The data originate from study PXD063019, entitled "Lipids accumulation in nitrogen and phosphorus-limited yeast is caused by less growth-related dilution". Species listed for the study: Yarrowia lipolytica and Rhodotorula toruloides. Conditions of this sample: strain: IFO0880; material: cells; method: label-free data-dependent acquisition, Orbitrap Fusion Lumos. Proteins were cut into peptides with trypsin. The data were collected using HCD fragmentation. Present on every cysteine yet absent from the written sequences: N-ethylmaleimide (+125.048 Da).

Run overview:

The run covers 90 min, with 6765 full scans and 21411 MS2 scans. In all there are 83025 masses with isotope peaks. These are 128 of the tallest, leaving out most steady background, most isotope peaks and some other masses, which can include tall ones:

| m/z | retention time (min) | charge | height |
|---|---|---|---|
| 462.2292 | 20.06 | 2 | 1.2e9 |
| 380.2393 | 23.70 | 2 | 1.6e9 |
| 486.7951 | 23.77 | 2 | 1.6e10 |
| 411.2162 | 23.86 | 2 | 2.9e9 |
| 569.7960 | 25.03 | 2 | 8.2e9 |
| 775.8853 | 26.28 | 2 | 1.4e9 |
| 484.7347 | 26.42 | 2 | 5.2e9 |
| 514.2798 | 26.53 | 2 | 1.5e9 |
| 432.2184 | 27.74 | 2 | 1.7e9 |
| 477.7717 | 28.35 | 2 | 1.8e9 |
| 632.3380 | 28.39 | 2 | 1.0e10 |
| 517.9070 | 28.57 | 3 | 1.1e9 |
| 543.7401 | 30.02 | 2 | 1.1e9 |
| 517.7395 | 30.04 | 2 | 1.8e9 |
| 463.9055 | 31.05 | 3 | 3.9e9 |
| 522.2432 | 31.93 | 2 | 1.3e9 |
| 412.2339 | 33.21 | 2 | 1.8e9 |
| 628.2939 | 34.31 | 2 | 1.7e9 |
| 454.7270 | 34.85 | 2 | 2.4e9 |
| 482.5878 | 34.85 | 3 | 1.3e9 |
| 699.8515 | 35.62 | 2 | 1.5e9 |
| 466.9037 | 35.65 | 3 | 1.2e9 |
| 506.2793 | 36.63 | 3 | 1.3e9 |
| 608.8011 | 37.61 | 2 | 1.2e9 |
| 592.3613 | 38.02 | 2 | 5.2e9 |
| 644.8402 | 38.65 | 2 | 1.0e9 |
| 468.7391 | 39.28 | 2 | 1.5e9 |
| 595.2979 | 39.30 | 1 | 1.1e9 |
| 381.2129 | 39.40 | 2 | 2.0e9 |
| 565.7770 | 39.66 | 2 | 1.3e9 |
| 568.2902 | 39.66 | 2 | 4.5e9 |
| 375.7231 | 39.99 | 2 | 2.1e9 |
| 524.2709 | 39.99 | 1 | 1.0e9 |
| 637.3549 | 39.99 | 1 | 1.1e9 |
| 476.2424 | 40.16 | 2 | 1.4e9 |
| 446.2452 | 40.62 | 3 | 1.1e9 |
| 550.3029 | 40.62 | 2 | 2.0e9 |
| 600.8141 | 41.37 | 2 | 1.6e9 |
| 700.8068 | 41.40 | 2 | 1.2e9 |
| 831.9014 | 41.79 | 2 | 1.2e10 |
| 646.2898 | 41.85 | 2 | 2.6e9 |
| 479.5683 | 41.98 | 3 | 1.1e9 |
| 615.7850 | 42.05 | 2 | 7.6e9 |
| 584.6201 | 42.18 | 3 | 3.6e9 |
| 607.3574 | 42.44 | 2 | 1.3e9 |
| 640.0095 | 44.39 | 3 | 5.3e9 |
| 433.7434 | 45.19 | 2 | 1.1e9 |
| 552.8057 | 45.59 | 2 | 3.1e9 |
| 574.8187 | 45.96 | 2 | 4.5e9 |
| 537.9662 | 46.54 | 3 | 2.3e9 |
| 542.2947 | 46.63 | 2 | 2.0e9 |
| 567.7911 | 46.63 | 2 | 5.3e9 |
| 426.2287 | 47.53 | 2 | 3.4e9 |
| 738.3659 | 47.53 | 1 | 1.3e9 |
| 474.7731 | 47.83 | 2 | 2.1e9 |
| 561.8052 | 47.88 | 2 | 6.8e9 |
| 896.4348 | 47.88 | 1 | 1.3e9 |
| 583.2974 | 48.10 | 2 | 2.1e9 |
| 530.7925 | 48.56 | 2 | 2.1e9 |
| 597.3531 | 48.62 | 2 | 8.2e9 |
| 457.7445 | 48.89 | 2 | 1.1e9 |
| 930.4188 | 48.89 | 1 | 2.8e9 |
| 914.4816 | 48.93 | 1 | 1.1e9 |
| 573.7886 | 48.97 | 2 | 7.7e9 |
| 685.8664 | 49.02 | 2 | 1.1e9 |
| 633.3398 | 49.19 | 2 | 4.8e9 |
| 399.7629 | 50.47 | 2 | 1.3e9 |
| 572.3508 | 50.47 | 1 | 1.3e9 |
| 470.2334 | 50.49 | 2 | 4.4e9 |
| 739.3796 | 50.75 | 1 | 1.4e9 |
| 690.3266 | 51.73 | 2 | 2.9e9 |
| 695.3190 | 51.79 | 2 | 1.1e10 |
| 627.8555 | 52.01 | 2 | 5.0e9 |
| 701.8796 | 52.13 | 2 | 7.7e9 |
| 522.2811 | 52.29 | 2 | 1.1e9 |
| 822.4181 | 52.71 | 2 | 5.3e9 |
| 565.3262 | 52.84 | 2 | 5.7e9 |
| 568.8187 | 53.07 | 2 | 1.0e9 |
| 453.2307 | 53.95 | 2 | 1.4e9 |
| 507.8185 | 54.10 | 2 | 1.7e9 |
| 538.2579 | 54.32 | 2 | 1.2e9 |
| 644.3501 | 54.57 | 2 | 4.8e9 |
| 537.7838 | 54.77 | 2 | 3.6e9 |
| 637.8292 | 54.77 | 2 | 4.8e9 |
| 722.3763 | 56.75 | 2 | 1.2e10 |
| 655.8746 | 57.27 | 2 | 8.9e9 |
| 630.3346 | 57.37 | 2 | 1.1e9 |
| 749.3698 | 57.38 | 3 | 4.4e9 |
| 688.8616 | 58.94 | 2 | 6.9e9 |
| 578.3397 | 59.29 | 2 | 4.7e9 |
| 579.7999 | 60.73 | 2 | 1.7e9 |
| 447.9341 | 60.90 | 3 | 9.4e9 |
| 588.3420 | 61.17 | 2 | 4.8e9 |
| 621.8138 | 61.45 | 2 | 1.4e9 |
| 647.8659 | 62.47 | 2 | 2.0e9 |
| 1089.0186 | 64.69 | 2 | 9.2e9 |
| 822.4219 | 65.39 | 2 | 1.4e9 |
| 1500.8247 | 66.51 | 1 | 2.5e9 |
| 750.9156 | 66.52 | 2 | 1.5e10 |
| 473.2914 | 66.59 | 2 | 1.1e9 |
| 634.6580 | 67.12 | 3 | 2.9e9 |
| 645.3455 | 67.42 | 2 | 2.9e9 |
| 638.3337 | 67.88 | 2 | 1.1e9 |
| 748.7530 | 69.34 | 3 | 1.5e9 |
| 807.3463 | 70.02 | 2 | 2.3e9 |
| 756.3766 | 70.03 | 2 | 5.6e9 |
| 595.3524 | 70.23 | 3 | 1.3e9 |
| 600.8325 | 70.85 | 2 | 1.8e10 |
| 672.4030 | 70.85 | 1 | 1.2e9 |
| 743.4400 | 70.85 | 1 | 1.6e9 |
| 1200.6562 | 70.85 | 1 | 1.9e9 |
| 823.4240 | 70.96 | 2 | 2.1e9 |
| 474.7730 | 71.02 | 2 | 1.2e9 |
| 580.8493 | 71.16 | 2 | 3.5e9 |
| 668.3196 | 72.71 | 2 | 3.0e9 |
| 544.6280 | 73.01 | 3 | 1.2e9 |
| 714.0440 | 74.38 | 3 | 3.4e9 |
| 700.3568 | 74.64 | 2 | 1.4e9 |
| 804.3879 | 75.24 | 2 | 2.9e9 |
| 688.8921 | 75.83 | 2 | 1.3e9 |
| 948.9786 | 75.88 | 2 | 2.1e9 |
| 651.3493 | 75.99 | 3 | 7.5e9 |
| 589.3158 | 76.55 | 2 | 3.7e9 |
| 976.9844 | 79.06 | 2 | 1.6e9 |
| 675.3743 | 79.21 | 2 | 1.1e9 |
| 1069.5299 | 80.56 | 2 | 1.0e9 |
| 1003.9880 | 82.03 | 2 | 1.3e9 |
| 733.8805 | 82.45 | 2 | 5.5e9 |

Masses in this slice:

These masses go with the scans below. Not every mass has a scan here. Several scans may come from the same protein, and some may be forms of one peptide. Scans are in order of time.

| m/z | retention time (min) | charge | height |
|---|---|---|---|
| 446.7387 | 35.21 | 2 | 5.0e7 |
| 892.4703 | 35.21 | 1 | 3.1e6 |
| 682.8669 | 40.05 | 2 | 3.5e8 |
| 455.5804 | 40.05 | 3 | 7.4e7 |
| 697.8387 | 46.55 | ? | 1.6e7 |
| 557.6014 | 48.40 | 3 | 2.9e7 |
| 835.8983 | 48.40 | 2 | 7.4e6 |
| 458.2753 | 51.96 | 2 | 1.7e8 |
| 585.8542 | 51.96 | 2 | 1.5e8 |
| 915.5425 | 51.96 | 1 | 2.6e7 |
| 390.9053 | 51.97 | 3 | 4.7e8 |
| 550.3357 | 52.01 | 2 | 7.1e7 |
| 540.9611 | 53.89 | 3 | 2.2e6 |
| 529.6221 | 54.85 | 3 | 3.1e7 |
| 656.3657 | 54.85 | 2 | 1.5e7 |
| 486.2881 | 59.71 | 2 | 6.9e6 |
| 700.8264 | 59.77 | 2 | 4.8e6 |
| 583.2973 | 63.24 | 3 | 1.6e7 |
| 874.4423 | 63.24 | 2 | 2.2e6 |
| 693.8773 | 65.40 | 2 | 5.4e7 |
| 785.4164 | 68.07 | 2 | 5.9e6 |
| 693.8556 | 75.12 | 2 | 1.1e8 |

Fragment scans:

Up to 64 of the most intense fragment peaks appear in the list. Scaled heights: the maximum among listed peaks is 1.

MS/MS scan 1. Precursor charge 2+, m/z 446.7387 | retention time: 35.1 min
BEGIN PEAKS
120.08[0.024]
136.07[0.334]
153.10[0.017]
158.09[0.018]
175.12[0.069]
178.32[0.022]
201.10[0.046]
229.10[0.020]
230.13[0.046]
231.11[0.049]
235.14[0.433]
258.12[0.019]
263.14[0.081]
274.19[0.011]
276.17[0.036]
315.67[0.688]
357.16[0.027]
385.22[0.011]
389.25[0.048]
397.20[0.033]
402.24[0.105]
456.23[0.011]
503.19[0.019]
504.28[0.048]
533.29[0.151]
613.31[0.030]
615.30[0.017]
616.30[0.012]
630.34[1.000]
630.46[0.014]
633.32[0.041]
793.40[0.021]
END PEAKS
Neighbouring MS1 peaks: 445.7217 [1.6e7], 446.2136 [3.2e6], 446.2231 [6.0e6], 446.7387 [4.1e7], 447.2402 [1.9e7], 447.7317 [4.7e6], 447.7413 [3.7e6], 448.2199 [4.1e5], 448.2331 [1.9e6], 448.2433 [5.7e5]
Matched peaks: 175.12 y1 +R, 274.19 y2 +V, 402.24 y3 +Q, 533.29 y4 +M, 630.34 y5 +P, 315.67 y5++, 793.40 y6 +Y, 397.20 y6++, 263.14 b2 +VY, 158.09 y1-NH3, 385.22 y3-NH3, 613.31 y5-NH3, 235.14 a2, 201.10 internal PM-CO, 229.10 internal PM, 357.16 internal PMQ, 456.23 internal PMQV, 136.07 immonium Y
Best candidate: VYPMQVR
Assignment confidence: high
Competing matches: none

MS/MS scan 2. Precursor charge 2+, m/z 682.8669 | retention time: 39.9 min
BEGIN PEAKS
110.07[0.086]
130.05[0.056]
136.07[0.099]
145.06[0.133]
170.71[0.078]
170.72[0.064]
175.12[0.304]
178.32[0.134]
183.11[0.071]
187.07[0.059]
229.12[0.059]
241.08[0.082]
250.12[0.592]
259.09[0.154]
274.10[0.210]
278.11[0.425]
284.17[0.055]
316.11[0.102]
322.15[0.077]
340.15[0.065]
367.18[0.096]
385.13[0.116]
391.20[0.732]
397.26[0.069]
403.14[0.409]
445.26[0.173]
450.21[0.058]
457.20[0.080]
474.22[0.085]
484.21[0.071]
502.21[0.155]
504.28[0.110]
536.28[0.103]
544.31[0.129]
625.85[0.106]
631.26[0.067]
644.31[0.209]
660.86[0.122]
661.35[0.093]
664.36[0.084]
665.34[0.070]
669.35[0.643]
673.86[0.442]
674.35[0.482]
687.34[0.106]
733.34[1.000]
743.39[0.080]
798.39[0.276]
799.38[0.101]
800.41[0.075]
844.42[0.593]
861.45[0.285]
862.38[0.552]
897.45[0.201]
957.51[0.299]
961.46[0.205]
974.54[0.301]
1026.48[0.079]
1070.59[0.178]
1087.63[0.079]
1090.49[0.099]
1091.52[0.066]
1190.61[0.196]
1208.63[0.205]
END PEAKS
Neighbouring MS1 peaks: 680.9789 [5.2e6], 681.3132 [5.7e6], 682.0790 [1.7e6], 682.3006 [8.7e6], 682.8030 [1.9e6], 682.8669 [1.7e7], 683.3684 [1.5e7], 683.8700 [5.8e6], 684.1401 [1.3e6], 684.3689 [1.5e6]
Matched peaks: 175.12 y1 +R, 445.26 y3 +NR, 661.35 y5 +SE, 861.45 y7 +TV, 974.54 y8 +I, 1087.63 y9 +L, 544.31 y9++, 625.85 y10++ +Y, 278.11 b2 +NY, 391.20 b3 +L, 504.28 b4 +I, 1190.61 b10, 644.31 y5-NH3, 743.39 y6-NH3, 844.42 y7-NH3, 957.51 y8-NH3, 1070.59 y9-NH3, 250.12 a2, 673.86 p-H2O++, 674.35 p-NH3++, 136.07 immonium Y
Best candidate: NYLITVSENRR
Assignment confidence: high
Competing matches: none
Probable co-eluting peptide: SGEEVEPWQM[Oxidation]R, 2+, precursor 682.30. Ions: 145.06 b2, 274.10 b3, 322.15 y2, 403.14 b4, 502.21 b5, 631.26 b6, 733.34 y5, 862.38 y6, 961.46 y7, 1090.49 y8

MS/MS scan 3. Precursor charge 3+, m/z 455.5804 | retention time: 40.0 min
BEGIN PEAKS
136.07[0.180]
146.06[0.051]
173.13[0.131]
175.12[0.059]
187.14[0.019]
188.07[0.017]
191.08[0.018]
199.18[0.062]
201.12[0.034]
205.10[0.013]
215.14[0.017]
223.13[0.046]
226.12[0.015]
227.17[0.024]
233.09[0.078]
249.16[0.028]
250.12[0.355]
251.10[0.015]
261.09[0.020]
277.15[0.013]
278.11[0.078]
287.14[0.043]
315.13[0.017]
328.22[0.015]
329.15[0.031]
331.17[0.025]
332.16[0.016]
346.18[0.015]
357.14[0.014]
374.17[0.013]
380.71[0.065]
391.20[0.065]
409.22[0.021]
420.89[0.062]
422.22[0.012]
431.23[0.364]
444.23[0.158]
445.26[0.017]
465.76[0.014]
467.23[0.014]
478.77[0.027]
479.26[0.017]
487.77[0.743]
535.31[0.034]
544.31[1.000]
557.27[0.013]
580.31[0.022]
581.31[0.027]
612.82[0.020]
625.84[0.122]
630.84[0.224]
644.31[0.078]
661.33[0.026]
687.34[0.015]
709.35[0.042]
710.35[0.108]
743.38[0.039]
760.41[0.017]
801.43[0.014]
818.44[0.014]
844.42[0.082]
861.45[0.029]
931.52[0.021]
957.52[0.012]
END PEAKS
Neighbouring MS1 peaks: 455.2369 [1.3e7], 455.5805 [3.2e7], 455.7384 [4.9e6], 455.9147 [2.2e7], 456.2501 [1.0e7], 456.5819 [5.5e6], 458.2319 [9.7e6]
The same neutral mass as scan 2, in a different charge state and at about the same time. Recurring here: scan 2's b2, b3, y1, y3, y5, y7, y9++ and y10++.
Matched peaks: 175.12 y1 +R, 445.26 y3 +NR, 223.13 y3++, 661.33 y5 +SE, 331.17 y5++, 760.41 y6 +V, 380.71 y6++, 861.45 y7 +T, 431.23 y7++, 487.77 y8++ +I, 544.31 y9++ +L, 625.84 y10++ +Y, 278.11 b2 +NY, 391.20 b3 +L, 557.27 y4-NH3, 644.31 y5-NH3, 743.38 y6-NH3, 844.42 y7-NH3, 422.22 y7-H2O++, 957.52 y8-NH3, 478.77 y8-H2O++, 479.26 y8-NH3++, 535.31 y9-H2O++, 261.09 b2-NH3, 374.17 b3-NH3, 250.12 a2, 173.13 internal TV-CO, 187.14 internal IT-CO, 199.18 internal LI-CO, 201.12 internal TV, 215.14 internal IT, 227.17 internal LI, 249.16 internal YL-CO, 277.15 internal YL, 328.22 internal LIT, 136.07 immonium Y
Best candidate: NYLITVSENRR
Assignment confidence: high
Competing matches: none

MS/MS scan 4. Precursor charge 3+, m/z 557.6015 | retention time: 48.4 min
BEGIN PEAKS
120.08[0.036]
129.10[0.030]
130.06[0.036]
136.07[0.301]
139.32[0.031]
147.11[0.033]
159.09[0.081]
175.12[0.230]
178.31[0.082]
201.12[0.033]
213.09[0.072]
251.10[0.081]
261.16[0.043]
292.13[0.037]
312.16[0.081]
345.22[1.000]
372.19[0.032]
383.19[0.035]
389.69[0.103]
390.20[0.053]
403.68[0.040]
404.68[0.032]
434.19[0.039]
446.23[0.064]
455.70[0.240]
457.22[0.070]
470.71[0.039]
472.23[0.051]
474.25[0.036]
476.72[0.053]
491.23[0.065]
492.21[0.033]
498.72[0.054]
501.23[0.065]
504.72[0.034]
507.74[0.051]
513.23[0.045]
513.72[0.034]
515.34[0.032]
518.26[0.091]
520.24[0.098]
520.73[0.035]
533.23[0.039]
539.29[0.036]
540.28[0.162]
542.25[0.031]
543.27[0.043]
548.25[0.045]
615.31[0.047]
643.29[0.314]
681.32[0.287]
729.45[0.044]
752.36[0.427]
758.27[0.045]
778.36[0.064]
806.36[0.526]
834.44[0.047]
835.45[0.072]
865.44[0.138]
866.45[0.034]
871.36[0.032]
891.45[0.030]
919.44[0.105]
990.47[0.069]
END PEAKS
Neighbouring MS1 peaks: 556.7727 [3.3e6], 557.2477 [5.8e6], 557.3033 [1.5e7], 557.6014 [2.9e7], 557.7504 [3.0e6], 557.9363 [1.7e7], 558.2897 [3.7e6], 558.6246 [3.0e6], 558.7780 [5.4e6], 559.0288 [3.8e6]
Matched peaks: 147.11 y1 +K, 261.16 y2 +N, 390.20 y3 +E, 518.26 y4 +Q, 681.32 y5 +Y, 752.36 y6 +A, 865.44 y7 +L, 457.22 b4, 643.29 b5 +W, 806.36 b6 +Y, 403.68 b6++, 919.44 b7 +L, 990.47 b8 +A, 129.10 y1-H2O, 372.19 y3-H2O, 501.23 y4-NH3, 778.36 a6, 292.13 internal YQ, 136.07 immonium Y, 159.09 immonium W
Best candidate: NRDAWYLAYQENK
Assignment confidence: high
Competing matches: none

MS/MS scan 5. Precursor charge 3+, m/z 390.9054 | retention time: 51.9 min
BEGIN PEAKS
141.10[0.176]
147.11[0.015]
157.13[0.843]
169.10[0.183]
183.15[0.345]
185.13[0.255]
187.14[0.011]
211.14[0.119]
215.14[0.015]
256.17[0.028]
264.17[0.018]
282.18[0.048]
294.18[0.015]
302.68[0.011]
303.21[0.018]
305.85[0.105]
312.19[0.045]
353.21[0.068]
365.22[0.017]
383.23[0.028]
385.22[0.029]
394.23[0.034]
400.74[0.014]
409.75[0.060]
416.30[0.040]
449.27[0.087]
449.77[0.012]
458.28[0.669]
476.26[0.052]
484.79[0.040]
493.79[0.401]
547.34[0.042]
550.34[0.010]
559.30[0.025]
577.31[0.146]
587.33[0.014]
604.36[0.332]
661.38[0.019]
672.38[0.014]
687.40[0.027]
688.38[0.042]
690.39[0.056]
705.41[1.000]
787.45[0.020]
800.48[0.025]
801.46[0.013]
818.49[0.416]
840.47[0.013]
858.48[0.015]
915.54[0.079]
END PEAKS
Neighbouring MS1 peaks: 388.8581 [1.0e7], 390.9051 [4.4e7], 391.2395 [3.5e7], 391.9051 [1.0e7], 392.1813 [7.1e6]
Matched peaks: 147.11 y1 +K, 303.21 y2 +R, 416.30 y3 +L, 547.34 y4 +M, 604.36 y5 +G, 302.68 y5++, 705.41 y6 +T, 353.21 y6++, 818.49 y7 +I, 409.75 y7++, 915.54 y8 +P, 458.28 y8++, 305.85 y8+++, 493.79 y9++ +A, 550.34 y10++ +I, 185.13 b2 +AI, 256.17 b3 +A, 587.33 y5-NH3, 687.40 y6-H2O, 688.38 y6-NH3, 800.48 y7-H2O, 801.46 y7-NH3, 400.74 y7-H2O++, 449.27 y8-H2O++, 449.77 y8-NH3++, 484.79 y9-H2O++, 157.13 a2, 141.10 internal AP-CO, 169.10 internal AP, 183.15 internal PI-CO, 187.14 internal IT-CO, 211.14 internal PI, 215.14 internal IT, 282.18 internal IAP, 294.18 internal PIT-H2O, 312.19 internal PIT, 383.23 internal APIT
Best candidate: AIAPITGMLRK
Assignment confidence: high
Competing matches: none

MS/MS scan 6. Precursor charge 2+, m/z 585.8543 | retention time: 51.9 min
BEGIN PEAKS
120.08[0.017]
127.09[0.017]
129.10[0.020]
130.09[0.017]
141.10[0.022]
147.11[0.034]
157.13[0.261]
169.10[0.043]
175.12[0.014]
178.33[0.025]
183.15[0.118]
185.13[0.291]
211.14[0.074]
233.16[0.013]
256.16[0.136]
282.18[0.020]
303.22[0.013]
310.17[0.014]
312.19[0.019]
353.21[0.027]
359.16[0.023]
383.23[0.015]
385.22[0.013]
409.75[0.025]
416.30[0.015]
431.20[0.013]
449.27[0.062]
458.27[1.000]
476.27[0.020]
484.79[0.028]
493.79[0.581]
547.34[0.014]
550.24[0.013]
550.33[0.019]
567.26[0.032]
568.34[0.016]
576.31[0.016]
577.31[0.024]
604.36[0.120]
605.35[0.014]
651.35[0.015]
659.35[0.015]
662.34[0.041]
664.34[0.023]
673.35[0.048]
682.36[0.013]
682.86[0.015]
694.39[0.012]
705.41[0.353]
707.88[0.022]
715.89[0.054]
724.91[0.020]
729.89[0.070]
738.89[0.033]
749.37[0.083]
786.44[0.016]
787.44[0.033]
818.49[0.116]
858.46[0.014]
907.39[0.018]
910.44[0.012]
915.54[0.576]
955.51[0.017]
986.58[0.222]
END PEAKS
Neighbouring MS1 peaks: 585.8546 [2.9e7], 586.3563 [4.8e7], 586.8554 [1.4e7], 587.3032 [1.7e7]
Same neutral mass as scan 5, at another charge and at about the same time. The peaks in common include scan 5's y5, y6, y7, y7++, y8, y8++, y9++ and y10++.
Matched peaks: 147.11 y1 +K, 303.22 y2 +R, 416.30 y3 +L, 547.34 y4 +M, 604.36 y5 +G, 705.41 y6 +T, 818.49 y7 +I, 409.75 y7++, 915.54 y8 +P, 458.27 y8++, 986.58 y9 +A, 493.79 y9++, 550.33 y10++ +I, 185.13 b2 +AI, 256.16 b3 +A, 129.10 y1-H2O, 130.09 y1-NH3, 449.27 y8-H2O++, 484.79 y9-H2O++, 157.13 a2, 141.10 internal AP-CO, 169.10 internal AP, 183.15 internal PI-CO, 211.14 internal PI, 282.18 internal IAP, 312.19 internal PIT, 383.23 internal APIT
Best candidate: AIAPITGMLRK
Assignment confidence: high
Competing matches: none

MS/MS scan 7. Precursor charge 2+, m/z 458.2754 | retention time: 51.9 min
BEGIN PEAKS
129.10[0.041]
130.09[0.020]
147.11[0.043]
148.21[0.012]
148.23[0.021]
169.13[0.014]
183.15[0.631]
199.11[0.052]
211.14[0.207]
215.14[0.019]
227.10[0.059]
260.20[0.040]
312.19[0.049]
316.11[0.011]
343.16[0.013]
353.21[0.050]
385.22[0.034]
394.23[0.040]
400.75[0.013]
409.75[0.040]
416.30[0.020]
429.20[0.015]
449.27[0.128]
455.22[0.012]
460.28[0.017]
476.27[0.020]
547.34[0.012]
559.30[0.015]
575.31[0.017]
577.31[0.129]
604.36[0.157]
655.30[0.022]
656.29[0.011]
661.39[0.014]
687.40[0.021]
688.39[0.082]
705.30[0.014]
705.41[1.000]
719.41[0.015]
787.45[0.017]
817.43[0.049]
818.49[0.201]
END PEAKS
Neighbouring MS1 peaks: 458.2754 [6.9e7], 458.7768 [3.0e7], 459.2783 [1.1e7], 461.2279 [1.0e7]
Compared with scan 6, this peptide measures about 255.16 Da lighter. The two peak together, so the shorter may have broken off the longer in the ion source. Shared peaks include scan 6's y1, y3, y4, y5, y6, y7 and y7++.
Matched peaks: 147.11 y1 +K, 416.30 y3 +LR, 547.34 y4 +M, 604.36 y5 +G, 705.41 y6 +T, 353.21 y6++, 818.49 y7 +I, 409.75 y7++, 211.14 b2 +PI, 312.19 b3 +T, 385.22 b7++, 129.10 y1-H2O, 130.09 y1-NH3, 687.40 y6-H2O, 688.39 y6-NH3, 400.75 y7-H2O++, 183.15 a2, 449.27 p-H2O++, 215.14 internal IT
Best candidate: PITGMLRK
Assignment confidence: high
Competing matches: none

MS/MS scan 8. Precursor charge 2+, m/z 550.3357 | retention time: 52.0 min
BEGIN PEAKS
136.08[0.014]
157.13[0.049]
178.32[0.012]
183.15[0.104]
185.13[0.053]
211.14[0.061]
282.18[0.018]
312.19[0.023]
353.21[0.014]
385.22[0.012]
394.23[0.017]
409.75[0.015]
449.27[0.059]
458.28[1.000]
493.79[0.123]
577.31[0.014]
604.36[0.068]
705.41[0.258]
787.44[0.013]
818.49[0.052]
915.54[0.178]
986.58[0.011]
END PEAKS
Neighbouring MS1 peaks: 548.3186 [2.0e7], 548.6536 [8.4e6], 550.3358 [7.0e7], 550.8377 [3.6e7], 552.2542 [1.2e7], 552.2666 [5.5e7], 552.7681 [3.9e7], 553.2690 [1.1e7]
Against scan 6, this peptide measures about 71.04 Da lighter. The peaks in common include that scan's y5, y6, y7, y7++, y8, y8++, y9 and y9++. Shifted by that mass: that scan's b3 to 185.13 (b2 here).
Matched peaks: 604.36 y5, 705.41 y6 +T, 353.21 y6++, 818.49 y7 +I, 409.75 y7++, 915.54 y8 +P, 458.28 y8++, 986.58 y9 +A, 493.79 y9++, 185.13 b2 +IA, 282.18 b3 +P, 449.27 y8-H2O++, 157.13 a2, 183.15 internal PI-CO, 211.14 internal PI, 312.19 internal PIT
Best candidate: IAPITGMLRK
Assignment confidence: high
Competing matches: none

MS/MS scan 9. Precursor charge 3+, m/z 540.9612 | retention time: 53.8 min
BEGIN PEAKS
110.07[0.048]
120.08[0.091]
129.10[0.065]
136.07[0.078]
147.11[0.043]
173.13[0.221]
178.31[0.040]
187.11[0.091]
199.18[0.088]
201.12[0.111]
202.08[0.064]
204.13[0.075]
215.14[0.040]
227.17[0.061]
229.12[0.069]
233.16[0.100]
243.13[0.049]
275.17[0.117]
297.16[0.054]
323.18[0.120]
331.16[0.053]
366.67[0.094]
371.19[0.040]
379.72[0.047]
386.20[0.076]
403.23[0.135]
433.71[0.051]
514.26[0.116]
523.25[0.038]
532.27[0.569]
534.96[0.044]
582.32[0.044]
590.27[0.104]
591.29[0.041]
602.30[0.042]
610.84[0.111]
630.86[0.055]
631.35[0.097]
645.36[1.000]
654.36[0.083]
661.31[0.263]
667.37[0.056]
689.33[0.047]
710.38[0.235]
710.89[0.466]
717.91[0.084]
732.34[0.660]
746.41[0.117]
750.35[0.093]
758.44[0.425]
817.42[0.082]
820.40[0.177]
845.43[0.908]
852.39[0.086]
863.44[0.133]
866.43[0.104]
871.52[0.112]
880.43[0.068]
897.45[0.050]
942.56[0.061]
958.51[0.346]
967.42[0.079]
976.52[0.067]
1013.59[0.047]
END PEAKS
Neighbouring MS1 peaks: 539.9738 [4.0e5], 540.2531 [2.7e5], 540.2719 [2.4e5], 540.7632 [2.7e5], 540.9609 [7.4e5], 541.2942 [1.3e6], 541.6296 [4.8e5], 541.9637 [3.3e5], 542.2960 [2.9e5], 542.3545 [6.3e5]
Matched peaks: 147.11 y1 +K, 204.13 y2 +G, 275.17 y3 +A, 403.23 y4 +Q, 532.27 y5 +E, 645.36 y6 +L, 323.18 y6++, 758.44 y7 +L, 379.72 y7++, 871.52 y8 +L, 942.56 y9 +A, 1013.59 y10 +A, 717.91 y14++, 746.41 y15++ +G, 750.35 b8, 863.44 b9 +L, 976.52 b10 +L, 129.10 y1-H2O, 187.11 y2-NH3, 386.20 y4-NH3, 514.26 y5-H2O, 630.86 y12-H2O++, 631.35 y12-NH3++, 590.27 b6-H2O, 661.31 b7-H2O, 331.16 b7-H2O++, 732.34 b8-H2O, 366.67 b8-H2O++, 845.43 b9-H2O, 958.51 b10-H2O, 534.96 p-H2O+++, 199.18 internal LL-CO, 215.14 internal LE-CO, 227.17 internal LL, 243.13 internal LE, 371.19 internal LEQ, 110.07 immonium H
Best candidate: Q[Deamidated]GGVQHAALLLEQAGK
Assignment confidence: high
Competing matches: none

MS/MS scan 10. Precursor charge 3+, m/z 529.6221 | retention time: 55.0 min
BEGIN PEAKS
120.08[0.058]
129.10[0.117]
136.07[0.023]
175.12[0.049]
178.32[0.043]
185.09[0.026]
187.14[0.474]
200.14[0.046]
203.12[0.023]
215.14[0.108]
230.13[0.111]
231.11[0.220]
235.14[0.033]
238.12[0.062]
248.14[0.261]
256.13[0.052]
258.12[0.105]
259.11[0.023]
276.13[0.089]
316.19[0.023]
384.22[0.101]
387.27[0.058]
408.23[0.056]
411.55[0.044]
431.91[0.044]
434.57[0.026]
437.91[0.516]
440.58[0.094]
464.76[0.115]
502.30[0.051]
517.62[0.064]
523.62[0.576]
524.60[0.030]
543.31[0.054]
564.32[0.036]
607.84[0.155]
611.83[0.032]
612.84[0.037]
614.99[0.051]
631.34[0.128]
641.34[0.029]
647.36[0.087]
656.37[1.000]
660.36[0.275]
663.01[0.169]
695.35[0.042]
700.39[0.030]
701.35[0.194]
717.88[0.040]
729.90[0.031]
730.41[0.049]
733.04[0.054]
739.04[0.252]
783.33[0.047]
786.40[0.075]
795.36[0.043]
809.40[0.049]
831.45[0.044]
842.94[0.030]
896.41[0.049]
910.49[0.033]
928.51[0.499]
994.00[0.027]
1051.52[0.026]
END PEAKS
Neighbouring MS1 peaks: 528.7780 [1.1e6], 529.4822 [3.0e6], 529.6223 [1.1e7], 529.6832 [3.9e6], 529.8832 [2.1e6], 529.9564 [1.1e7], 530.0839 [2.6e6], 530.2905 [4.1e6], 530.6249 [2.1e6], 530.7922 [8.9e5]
Matched peaks: 175.12 y1 +R, 387.27 y3 +LV, 502.30 y4 +D, 631.34 y5 +E, 730.41 y6 +V, 831.45 y7 +T, 928.51 y8 +P, 464.76 y8++, 564.32 y10++ +AK, 607.84 y11++ +S, 656.37 y12++ +P, 437.91 y12+++, 729.90 y13++ +F, 276.13 b2 +QF, 910.49 y8-H2O, 647.36 y12-H2O++, 258.12 b2-H2O, 259.11 b2-NH3, 641.34 b6-H2O, 248.14 a2, 523.62 p-H2O+++, 185.09 internal PS, 200.14 internal AK, 238.12 internal PSA-H2O, 256.13 internal PSA, 384.22 internal PSAK, 120.08 immonium F
Best candidate: QFPSAKPTVEDLVR
Assignment confidence: high
Competing matches: none

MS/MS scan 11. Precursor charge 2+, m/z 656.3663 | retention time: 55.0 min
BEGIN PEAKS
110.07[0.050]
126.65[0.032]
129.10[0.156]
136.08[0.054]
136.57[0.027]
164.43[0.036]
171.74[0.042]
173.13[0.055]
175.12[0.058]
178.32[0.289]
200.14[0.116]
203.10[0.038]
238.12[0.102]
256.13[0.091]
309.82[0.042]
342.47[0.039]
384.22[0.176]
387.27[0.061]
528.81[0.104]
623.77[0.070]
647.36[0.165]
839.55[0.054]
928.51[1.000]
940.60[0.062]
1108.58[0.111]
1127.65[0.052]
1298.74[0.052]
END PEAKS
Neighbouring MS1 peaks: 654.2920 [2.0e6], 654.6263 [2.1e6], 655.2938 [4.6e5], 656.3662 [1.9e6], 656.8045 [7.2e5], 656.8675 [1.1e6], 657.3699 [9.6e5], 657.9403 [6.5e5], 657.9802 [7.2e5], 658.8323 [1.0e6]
Relative to scan 10, the neutral mass is about 275.13 Da lighter. The two peak together, so the shorter may have broken off the longer in the ion source. The peaks in common include that scan's y1, y3 and y8.
Matched peaks: 175.12 y1 +R, 387.27 y3 +LV, 928.51 y8, 528.81 y9++ +K, 1127.65 y10 +A, 256.13 b3 +PSA, 384.22 b4 +K, 238.12 b3-H2O, 647.36 p-H2O++, 200.14 internal AK
Best candidate: PSAKPTVEDLVR
Assignment confidence: fairly high
Competing matches: none

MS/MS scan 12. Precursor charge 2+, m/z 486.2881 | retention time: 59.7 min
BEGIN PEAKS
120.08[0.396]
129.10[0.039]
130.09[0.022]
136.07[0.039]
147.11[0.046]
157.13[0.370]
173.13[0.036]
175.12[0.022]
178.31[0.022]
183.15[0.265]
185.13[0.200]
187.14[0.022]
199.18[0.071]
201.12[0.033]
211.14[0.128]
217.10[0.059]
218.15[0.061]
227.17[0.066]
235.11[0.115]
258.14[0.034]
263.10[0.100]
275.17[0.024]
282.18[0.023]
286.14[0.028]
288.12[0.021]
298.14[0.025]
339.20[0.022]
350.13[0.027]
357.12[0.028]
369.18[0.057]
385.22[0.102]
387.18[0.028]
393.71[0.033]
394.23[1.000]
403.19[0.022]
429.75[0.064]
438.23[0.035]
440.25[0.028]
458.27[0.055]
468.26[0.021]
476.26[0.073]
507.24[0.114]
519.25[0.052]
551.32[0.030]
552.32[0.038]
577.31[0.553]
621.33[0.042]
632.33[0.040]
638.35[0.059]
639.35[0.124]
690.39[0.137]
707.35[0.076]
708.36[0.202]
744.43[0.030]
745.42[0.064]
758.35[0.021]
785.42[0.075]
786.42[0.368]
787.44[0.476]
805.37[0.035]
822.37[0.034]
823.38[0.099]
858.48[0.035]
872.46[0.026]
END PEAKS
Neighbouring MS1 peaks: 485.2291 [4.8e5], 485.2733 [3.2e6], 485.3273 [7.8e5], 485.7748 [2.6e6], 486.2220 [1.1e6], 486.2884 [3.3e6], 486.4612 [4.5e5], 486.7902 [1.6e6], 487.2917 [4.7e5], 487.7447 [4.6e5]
Relative to scan 8, the neutral mass is about 128.10 Da lighter. Recurring here: that scan's b2 and b3. Moved by the same mass, divided by the ion's charge: that scan's y5 to 476.26 (y4 here), y6 to 577.31 (y5 here), y7 to 690.39 (y6 here), y8 to 787.44 (y7 here), y8++ to 394.23 (y7++ here).
Matched peaks: 175.12 y1 +R, 476.26 y4 +GML, 577.31 y5 +T, 690.39 y6 +I, 787.44 y7 +P, 394.23 y7++, 858.48 y8 +A, 429.75 y8++, 185.13 b2 +IA, 282.18 b3 +P, 385.22 y7-H2O++, 157.13 a2, 183.15 internal PI-CO, 211.14 internal PI
Best candidate: IAPITGMLR
Assignment confidence: high
Competing matches: none

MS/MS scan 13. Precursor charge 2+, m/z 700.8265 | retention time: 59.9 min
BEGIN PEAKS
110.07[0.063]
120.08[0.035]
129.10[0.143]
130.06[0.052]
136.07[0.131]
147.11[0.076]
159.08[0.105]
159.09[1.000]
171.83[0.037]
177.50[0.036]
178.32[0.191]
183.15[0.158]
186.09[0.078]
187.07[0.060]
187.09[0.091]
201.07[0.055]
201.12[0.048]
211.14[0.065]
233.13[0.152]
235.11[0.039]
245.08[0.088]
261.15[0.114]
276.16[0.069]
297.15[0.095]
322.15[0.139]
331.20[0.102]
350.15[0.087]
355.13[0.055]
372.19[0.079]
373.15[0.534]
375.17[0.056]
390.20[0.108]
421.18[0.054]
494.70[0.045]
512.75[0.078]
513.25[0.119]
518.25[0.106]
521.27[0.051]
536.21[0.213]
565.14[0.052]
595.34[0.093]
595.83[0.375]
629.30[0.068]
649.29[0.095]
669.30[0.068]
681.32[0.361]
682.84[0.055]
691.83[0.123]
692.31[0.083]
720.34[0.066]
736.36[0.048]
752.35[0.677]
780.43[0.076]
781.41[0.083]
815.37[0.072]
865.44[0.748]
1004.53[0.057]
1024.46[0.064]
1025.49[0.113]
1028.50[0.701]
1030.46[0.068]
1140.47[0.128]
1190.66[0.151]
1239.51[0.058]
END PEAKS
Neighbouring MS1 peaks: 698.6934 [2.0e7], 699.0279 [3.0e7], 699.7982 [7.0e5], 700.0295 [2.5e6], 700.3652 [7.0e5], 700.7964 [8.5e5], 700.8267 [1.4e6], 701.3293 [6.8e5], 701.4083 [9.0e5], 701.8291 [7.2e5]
Against scan 4, the neutral mass is about 270.14 Da lighter. The peaks in common include scan 4's y1, y2, y3, y4, y5, y6 and y7. Shifted by that mass: that scan's b4 to 187.07 (b2 here), b5 to 373.15 (b3 here), b6 to 536.21 (b4 here), b7 to 649.29 (b5 here), b8 to 720.34 (b6 here).
Matched peaks: 147.11 y1 +K, 261.15 y2 +N, 390.20 y3 +E, 518.25 y4 +Q, 681.32 y5 +Y, 752.35 y6 +A, 865.44 y7 +L, 1028.50 y8 +Y, 187.07 b2 +DA, 373.15 b3 +W, 536.21 b4 +Y, 649.29 b5 +L, 720.34 b6 +A, 129.10 y1-H2O, 372.19 y3-H2O, 159.08 a2, 692.31 p-NH3++, 235.11 internal AY, 322.15 internal WY-CO, 350.15 internal WY, 136.07 immonium Y, 159.09 immonium W
Best candidate: DAWYLAYQENK
Assignment confidence: high
Competing matches: none

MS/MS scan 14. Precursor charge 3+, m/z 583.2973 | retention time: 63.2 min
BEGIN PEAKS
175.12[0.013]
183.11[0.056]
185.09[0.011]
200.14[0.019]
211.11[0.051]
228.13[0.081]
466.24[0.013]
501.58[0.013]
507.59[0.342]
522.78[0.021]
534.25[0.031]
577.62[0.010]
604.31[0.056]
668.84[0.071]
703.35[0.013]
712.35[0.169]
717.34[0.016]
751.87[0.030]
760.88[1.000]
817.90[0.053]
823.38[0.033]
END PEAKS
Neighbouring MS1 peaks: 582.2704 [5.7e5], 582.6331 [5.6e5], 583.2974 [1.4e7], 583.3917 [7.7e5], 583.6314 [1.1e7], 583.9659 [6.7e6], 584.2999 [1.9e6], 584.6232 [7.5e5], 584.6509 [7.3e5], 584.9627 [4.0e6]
Matched peaks: 175.12 y1 +R, 466.24 y7++, 522.78 y8++ +L, 604.31 y9++ +Y, 668.84 y10++ +E, 712.35 y11++ +S, 760.88 y12++ +P, 507.59 y12+++, 817.90 y13++ +N, 228.13 b2 +LN, 703.35 y11-H2O++, 751.87 y12-H2O++, 211.11 b2-NH3, 200.14 a2, 577.62 p-NH3+++, 185.09 internal PS
Best candidate: LNPSEYLTVTACRR
Assignment confidence: high
Competing matches: none

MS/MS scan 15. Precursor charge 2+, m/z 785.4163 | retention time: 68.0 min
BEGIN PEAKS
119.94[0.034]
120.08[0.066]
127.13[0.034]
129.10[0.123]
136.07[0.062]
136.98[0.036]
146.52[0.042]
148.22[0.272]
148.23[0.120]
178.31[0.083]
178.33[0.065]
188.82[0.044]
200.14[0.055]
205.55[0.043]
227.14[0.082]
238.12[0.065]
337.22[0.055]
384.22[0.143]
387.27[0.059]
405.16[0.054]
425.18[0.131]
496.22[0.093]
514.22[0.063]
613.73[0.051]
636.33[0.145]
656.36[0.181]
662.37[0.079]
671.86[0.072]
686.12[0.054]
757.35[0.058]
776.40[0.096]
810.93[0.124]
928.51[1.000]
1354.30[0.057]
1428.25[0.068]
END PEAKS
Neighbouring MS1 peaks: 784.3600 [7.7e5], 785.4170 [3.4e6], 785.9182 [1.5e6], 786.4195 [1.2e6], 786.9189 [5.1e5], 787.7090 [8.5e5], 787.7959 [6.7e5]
Against scan 10, this peptide measures about 17.03 Da lighter. The peaks in common include scan 10's y3, y8 and y12++.
Matched peaks: 387.27 y3 +LVR, 928.51 y8, 656.36 y12++, 514.22 b5, 425.18 b4-H2O, 496.22 b5-H2O, 776.40 p-H2O++, 200.14 internal AK, 384.22 internal PSAK, 120.08 immonium F
Best candidate: [Gln->pyro-Glu]-QFPSAKPTVEDLVR
Assignment confidence: fairly high
Competing matches: none

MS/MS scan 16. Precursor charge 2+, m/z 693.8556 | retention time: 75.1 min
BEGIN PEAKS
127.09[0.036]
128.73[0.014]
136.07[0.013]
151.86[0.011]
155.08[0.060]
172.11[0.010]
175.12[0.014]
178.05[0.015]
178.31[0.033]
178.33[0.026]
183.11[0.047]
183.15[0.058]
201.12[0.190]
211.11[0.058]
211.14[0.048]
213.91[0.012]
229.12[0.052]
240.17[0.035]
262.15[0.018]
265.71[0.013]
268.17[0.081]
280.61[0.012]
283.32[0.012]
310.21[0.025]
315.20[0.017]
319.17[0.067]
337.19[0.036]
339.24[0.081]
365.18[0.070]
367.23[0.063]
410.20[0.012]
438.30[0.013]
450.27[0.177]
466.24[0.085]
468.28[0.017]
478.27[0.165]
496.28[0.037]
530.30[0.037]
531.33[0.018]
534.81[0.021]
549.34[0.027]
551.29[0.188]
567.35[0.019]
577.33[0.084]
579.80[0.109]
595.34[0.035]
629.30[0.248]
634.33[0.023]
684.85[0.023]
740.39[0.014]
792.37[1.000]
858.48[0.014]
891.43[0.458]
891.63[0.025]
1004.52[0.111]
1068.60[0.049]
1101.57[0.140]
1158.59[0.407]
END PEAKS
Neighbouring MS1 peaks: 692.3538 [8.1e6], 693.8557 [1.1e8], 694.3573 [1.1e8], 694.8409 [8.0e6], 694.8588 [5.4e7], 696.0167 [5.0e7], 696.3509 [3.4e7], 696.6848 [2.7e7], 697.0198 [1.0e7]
Matched peaks: 175.12 y1 +R, 262.15 y2 +S, 319.17 y3 +G, 466.24 y4 +F, 629.30 y5 +Y, 792.37 y6 +Y, 891.43 y7 +V, 1004.52 y8 +L, 1101.57 y9 +P, 551.29 y9++, 1158.59 y10 +G, 579.80 y10++, 229.12 b2 +EV, 496.28 b5 +GPL, 595.34 b6 +V, 211.11 b2-H2O, 365.18 b4-H2O, 478.27 b5-H2O, 577.33 b6-H2O, 740.39 b7-H2O, 201.12 a2, 468.28 a5, 567.35 a6, 684.85 p-H2O++, 127.09 internal GP-CO, 155.08 internal GP, 183.15 internal PL-CO, 211.14 internal PL, 268.17 internal GPL, 310.21 internal PLV, 367.23 internal VGPL, 136.07 immonium Y
Best candidate: EVGPLVYYFGSR
Assignment confidence: high
Competing matches: none

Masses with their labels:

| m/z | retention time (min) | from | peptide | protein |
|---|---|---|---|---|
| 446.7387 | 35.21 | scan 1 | VYPMQVR | assimilatory sulfite reductase (NADPH) (A0A2T0A0H7) |
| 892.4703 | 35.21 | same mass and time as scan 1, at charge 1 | VYPMQVR | assimilatory sulfite reductase (NADPH) (A0A2T0A0H7) |
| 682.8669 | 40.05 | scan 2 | NYLITVSENRR | assimilatory sulfite reductase (NADPH) (A0A2T0A0H7) |
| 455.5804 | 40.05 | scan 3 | NYLITVSENRR | assimilatory sulfite reductase (NADPH) (A0A2T0A0H7) |
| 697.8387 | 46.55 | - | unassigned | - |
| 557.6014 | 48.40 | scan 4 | NRDAWYLAYQENK | Cytochrome c oxidase subunit 9, mitochondrial (A0A0K3CVF5) |
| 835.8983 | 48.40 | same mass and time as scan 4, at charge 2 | NRDAWYLAYQENK | Cytochrome c oxidase subunit 9, mitochondrial (A0A0K3CVF5) |
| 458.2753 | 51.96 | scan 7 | PITGMLRK | Cytochrome c oxidase subunit 9, mitochondrial (A0A0K3CVF5) |
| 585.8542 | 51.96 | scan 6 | AIAPITGMLRK | Cytochrome c oxidase subunit 9, mitochondrial (A0A0K3CVF5) |
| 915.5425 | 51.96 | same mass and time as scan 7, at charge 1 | PITGMLRK | Cytochrome c oxidase subunit 9, mitochondrial (A0A0K3CVF5) |
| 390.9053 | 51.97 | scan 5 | AIAPITGMLRK | Cytochrome c oxidase subunit 9, mitochondrial (A0A0K3CVF5) |
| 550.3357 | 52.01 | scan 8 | IAPITGMLRK | Cytochrome c oxidase subunit 9, mitochondrial (A0A0K3CVF5) |
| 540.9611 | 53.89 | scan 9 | Q[Deamidated]GGVQHAALLLEQAGK | assimilatory sulfite reductase (NADPH) (A0A2T0A0H7) |
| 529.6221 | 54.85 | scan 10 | QFPSAKPTVEDLVR | assimilatory sulfite reductase (NADPH) (A0A2T0A0H7) |
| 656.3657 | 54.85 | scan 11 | PSAKPTVEDLVR | assimilatory sulfite reductase (NADPH) (A0A2T0A0H7) |
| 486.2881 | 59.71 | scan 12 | IAPITGMLR | Cytochrome c oxidase subunit 9, mitochondrial (A0A0K3CVF5) |
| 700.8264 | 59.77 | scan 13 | DAWYLAYQENK | Cytochrome c oxidase subunit 9, mitochondrial (A0A0K3CVF5) |
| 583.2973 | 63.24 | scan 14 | LNPSEYLTVTACRR | Smarcc1 protein (A0A0K3CFQ6) |
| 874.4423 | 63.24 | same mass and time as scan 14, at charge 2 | LNPSEYLTVTACRR | Smarcc1 protein (A0A0K3CFQ6) |
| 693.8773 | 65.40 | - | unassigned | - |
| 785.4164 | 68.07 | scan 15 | [Gln->pyro-Glu]-QFPSAKPTVEDLVR | assimilatory sulfite reductase (NADPH) (A0A2T0A0H7) |
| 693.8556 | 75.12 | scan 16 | EVGPLVYYFGSR | assimilatory sulfite reductase (NADPH) (A0A2T0A0H7) |

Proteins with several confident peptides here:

- Scans 1, 2, 3, 9, 10, 11, 15 and 16: 6 peptides of assimilatory sulfite reductase (NADPH) (AAT19DRAFT_10374, A0A2T0A0H7). These scans cover residues 92-98, 445-460, 699-709, 845-858 and 962-973 of its 1427 residues.
- Scans 4, 5, 6, 7, 8, 12 and 13: 6 peptides of Cytochrome c oxidase subunit 9, mitochondrial (FGENESH: predicted gene_16.163, A0A0K3CVF5). These scans cover residues 2-12 and 43-55 of its 61 residues.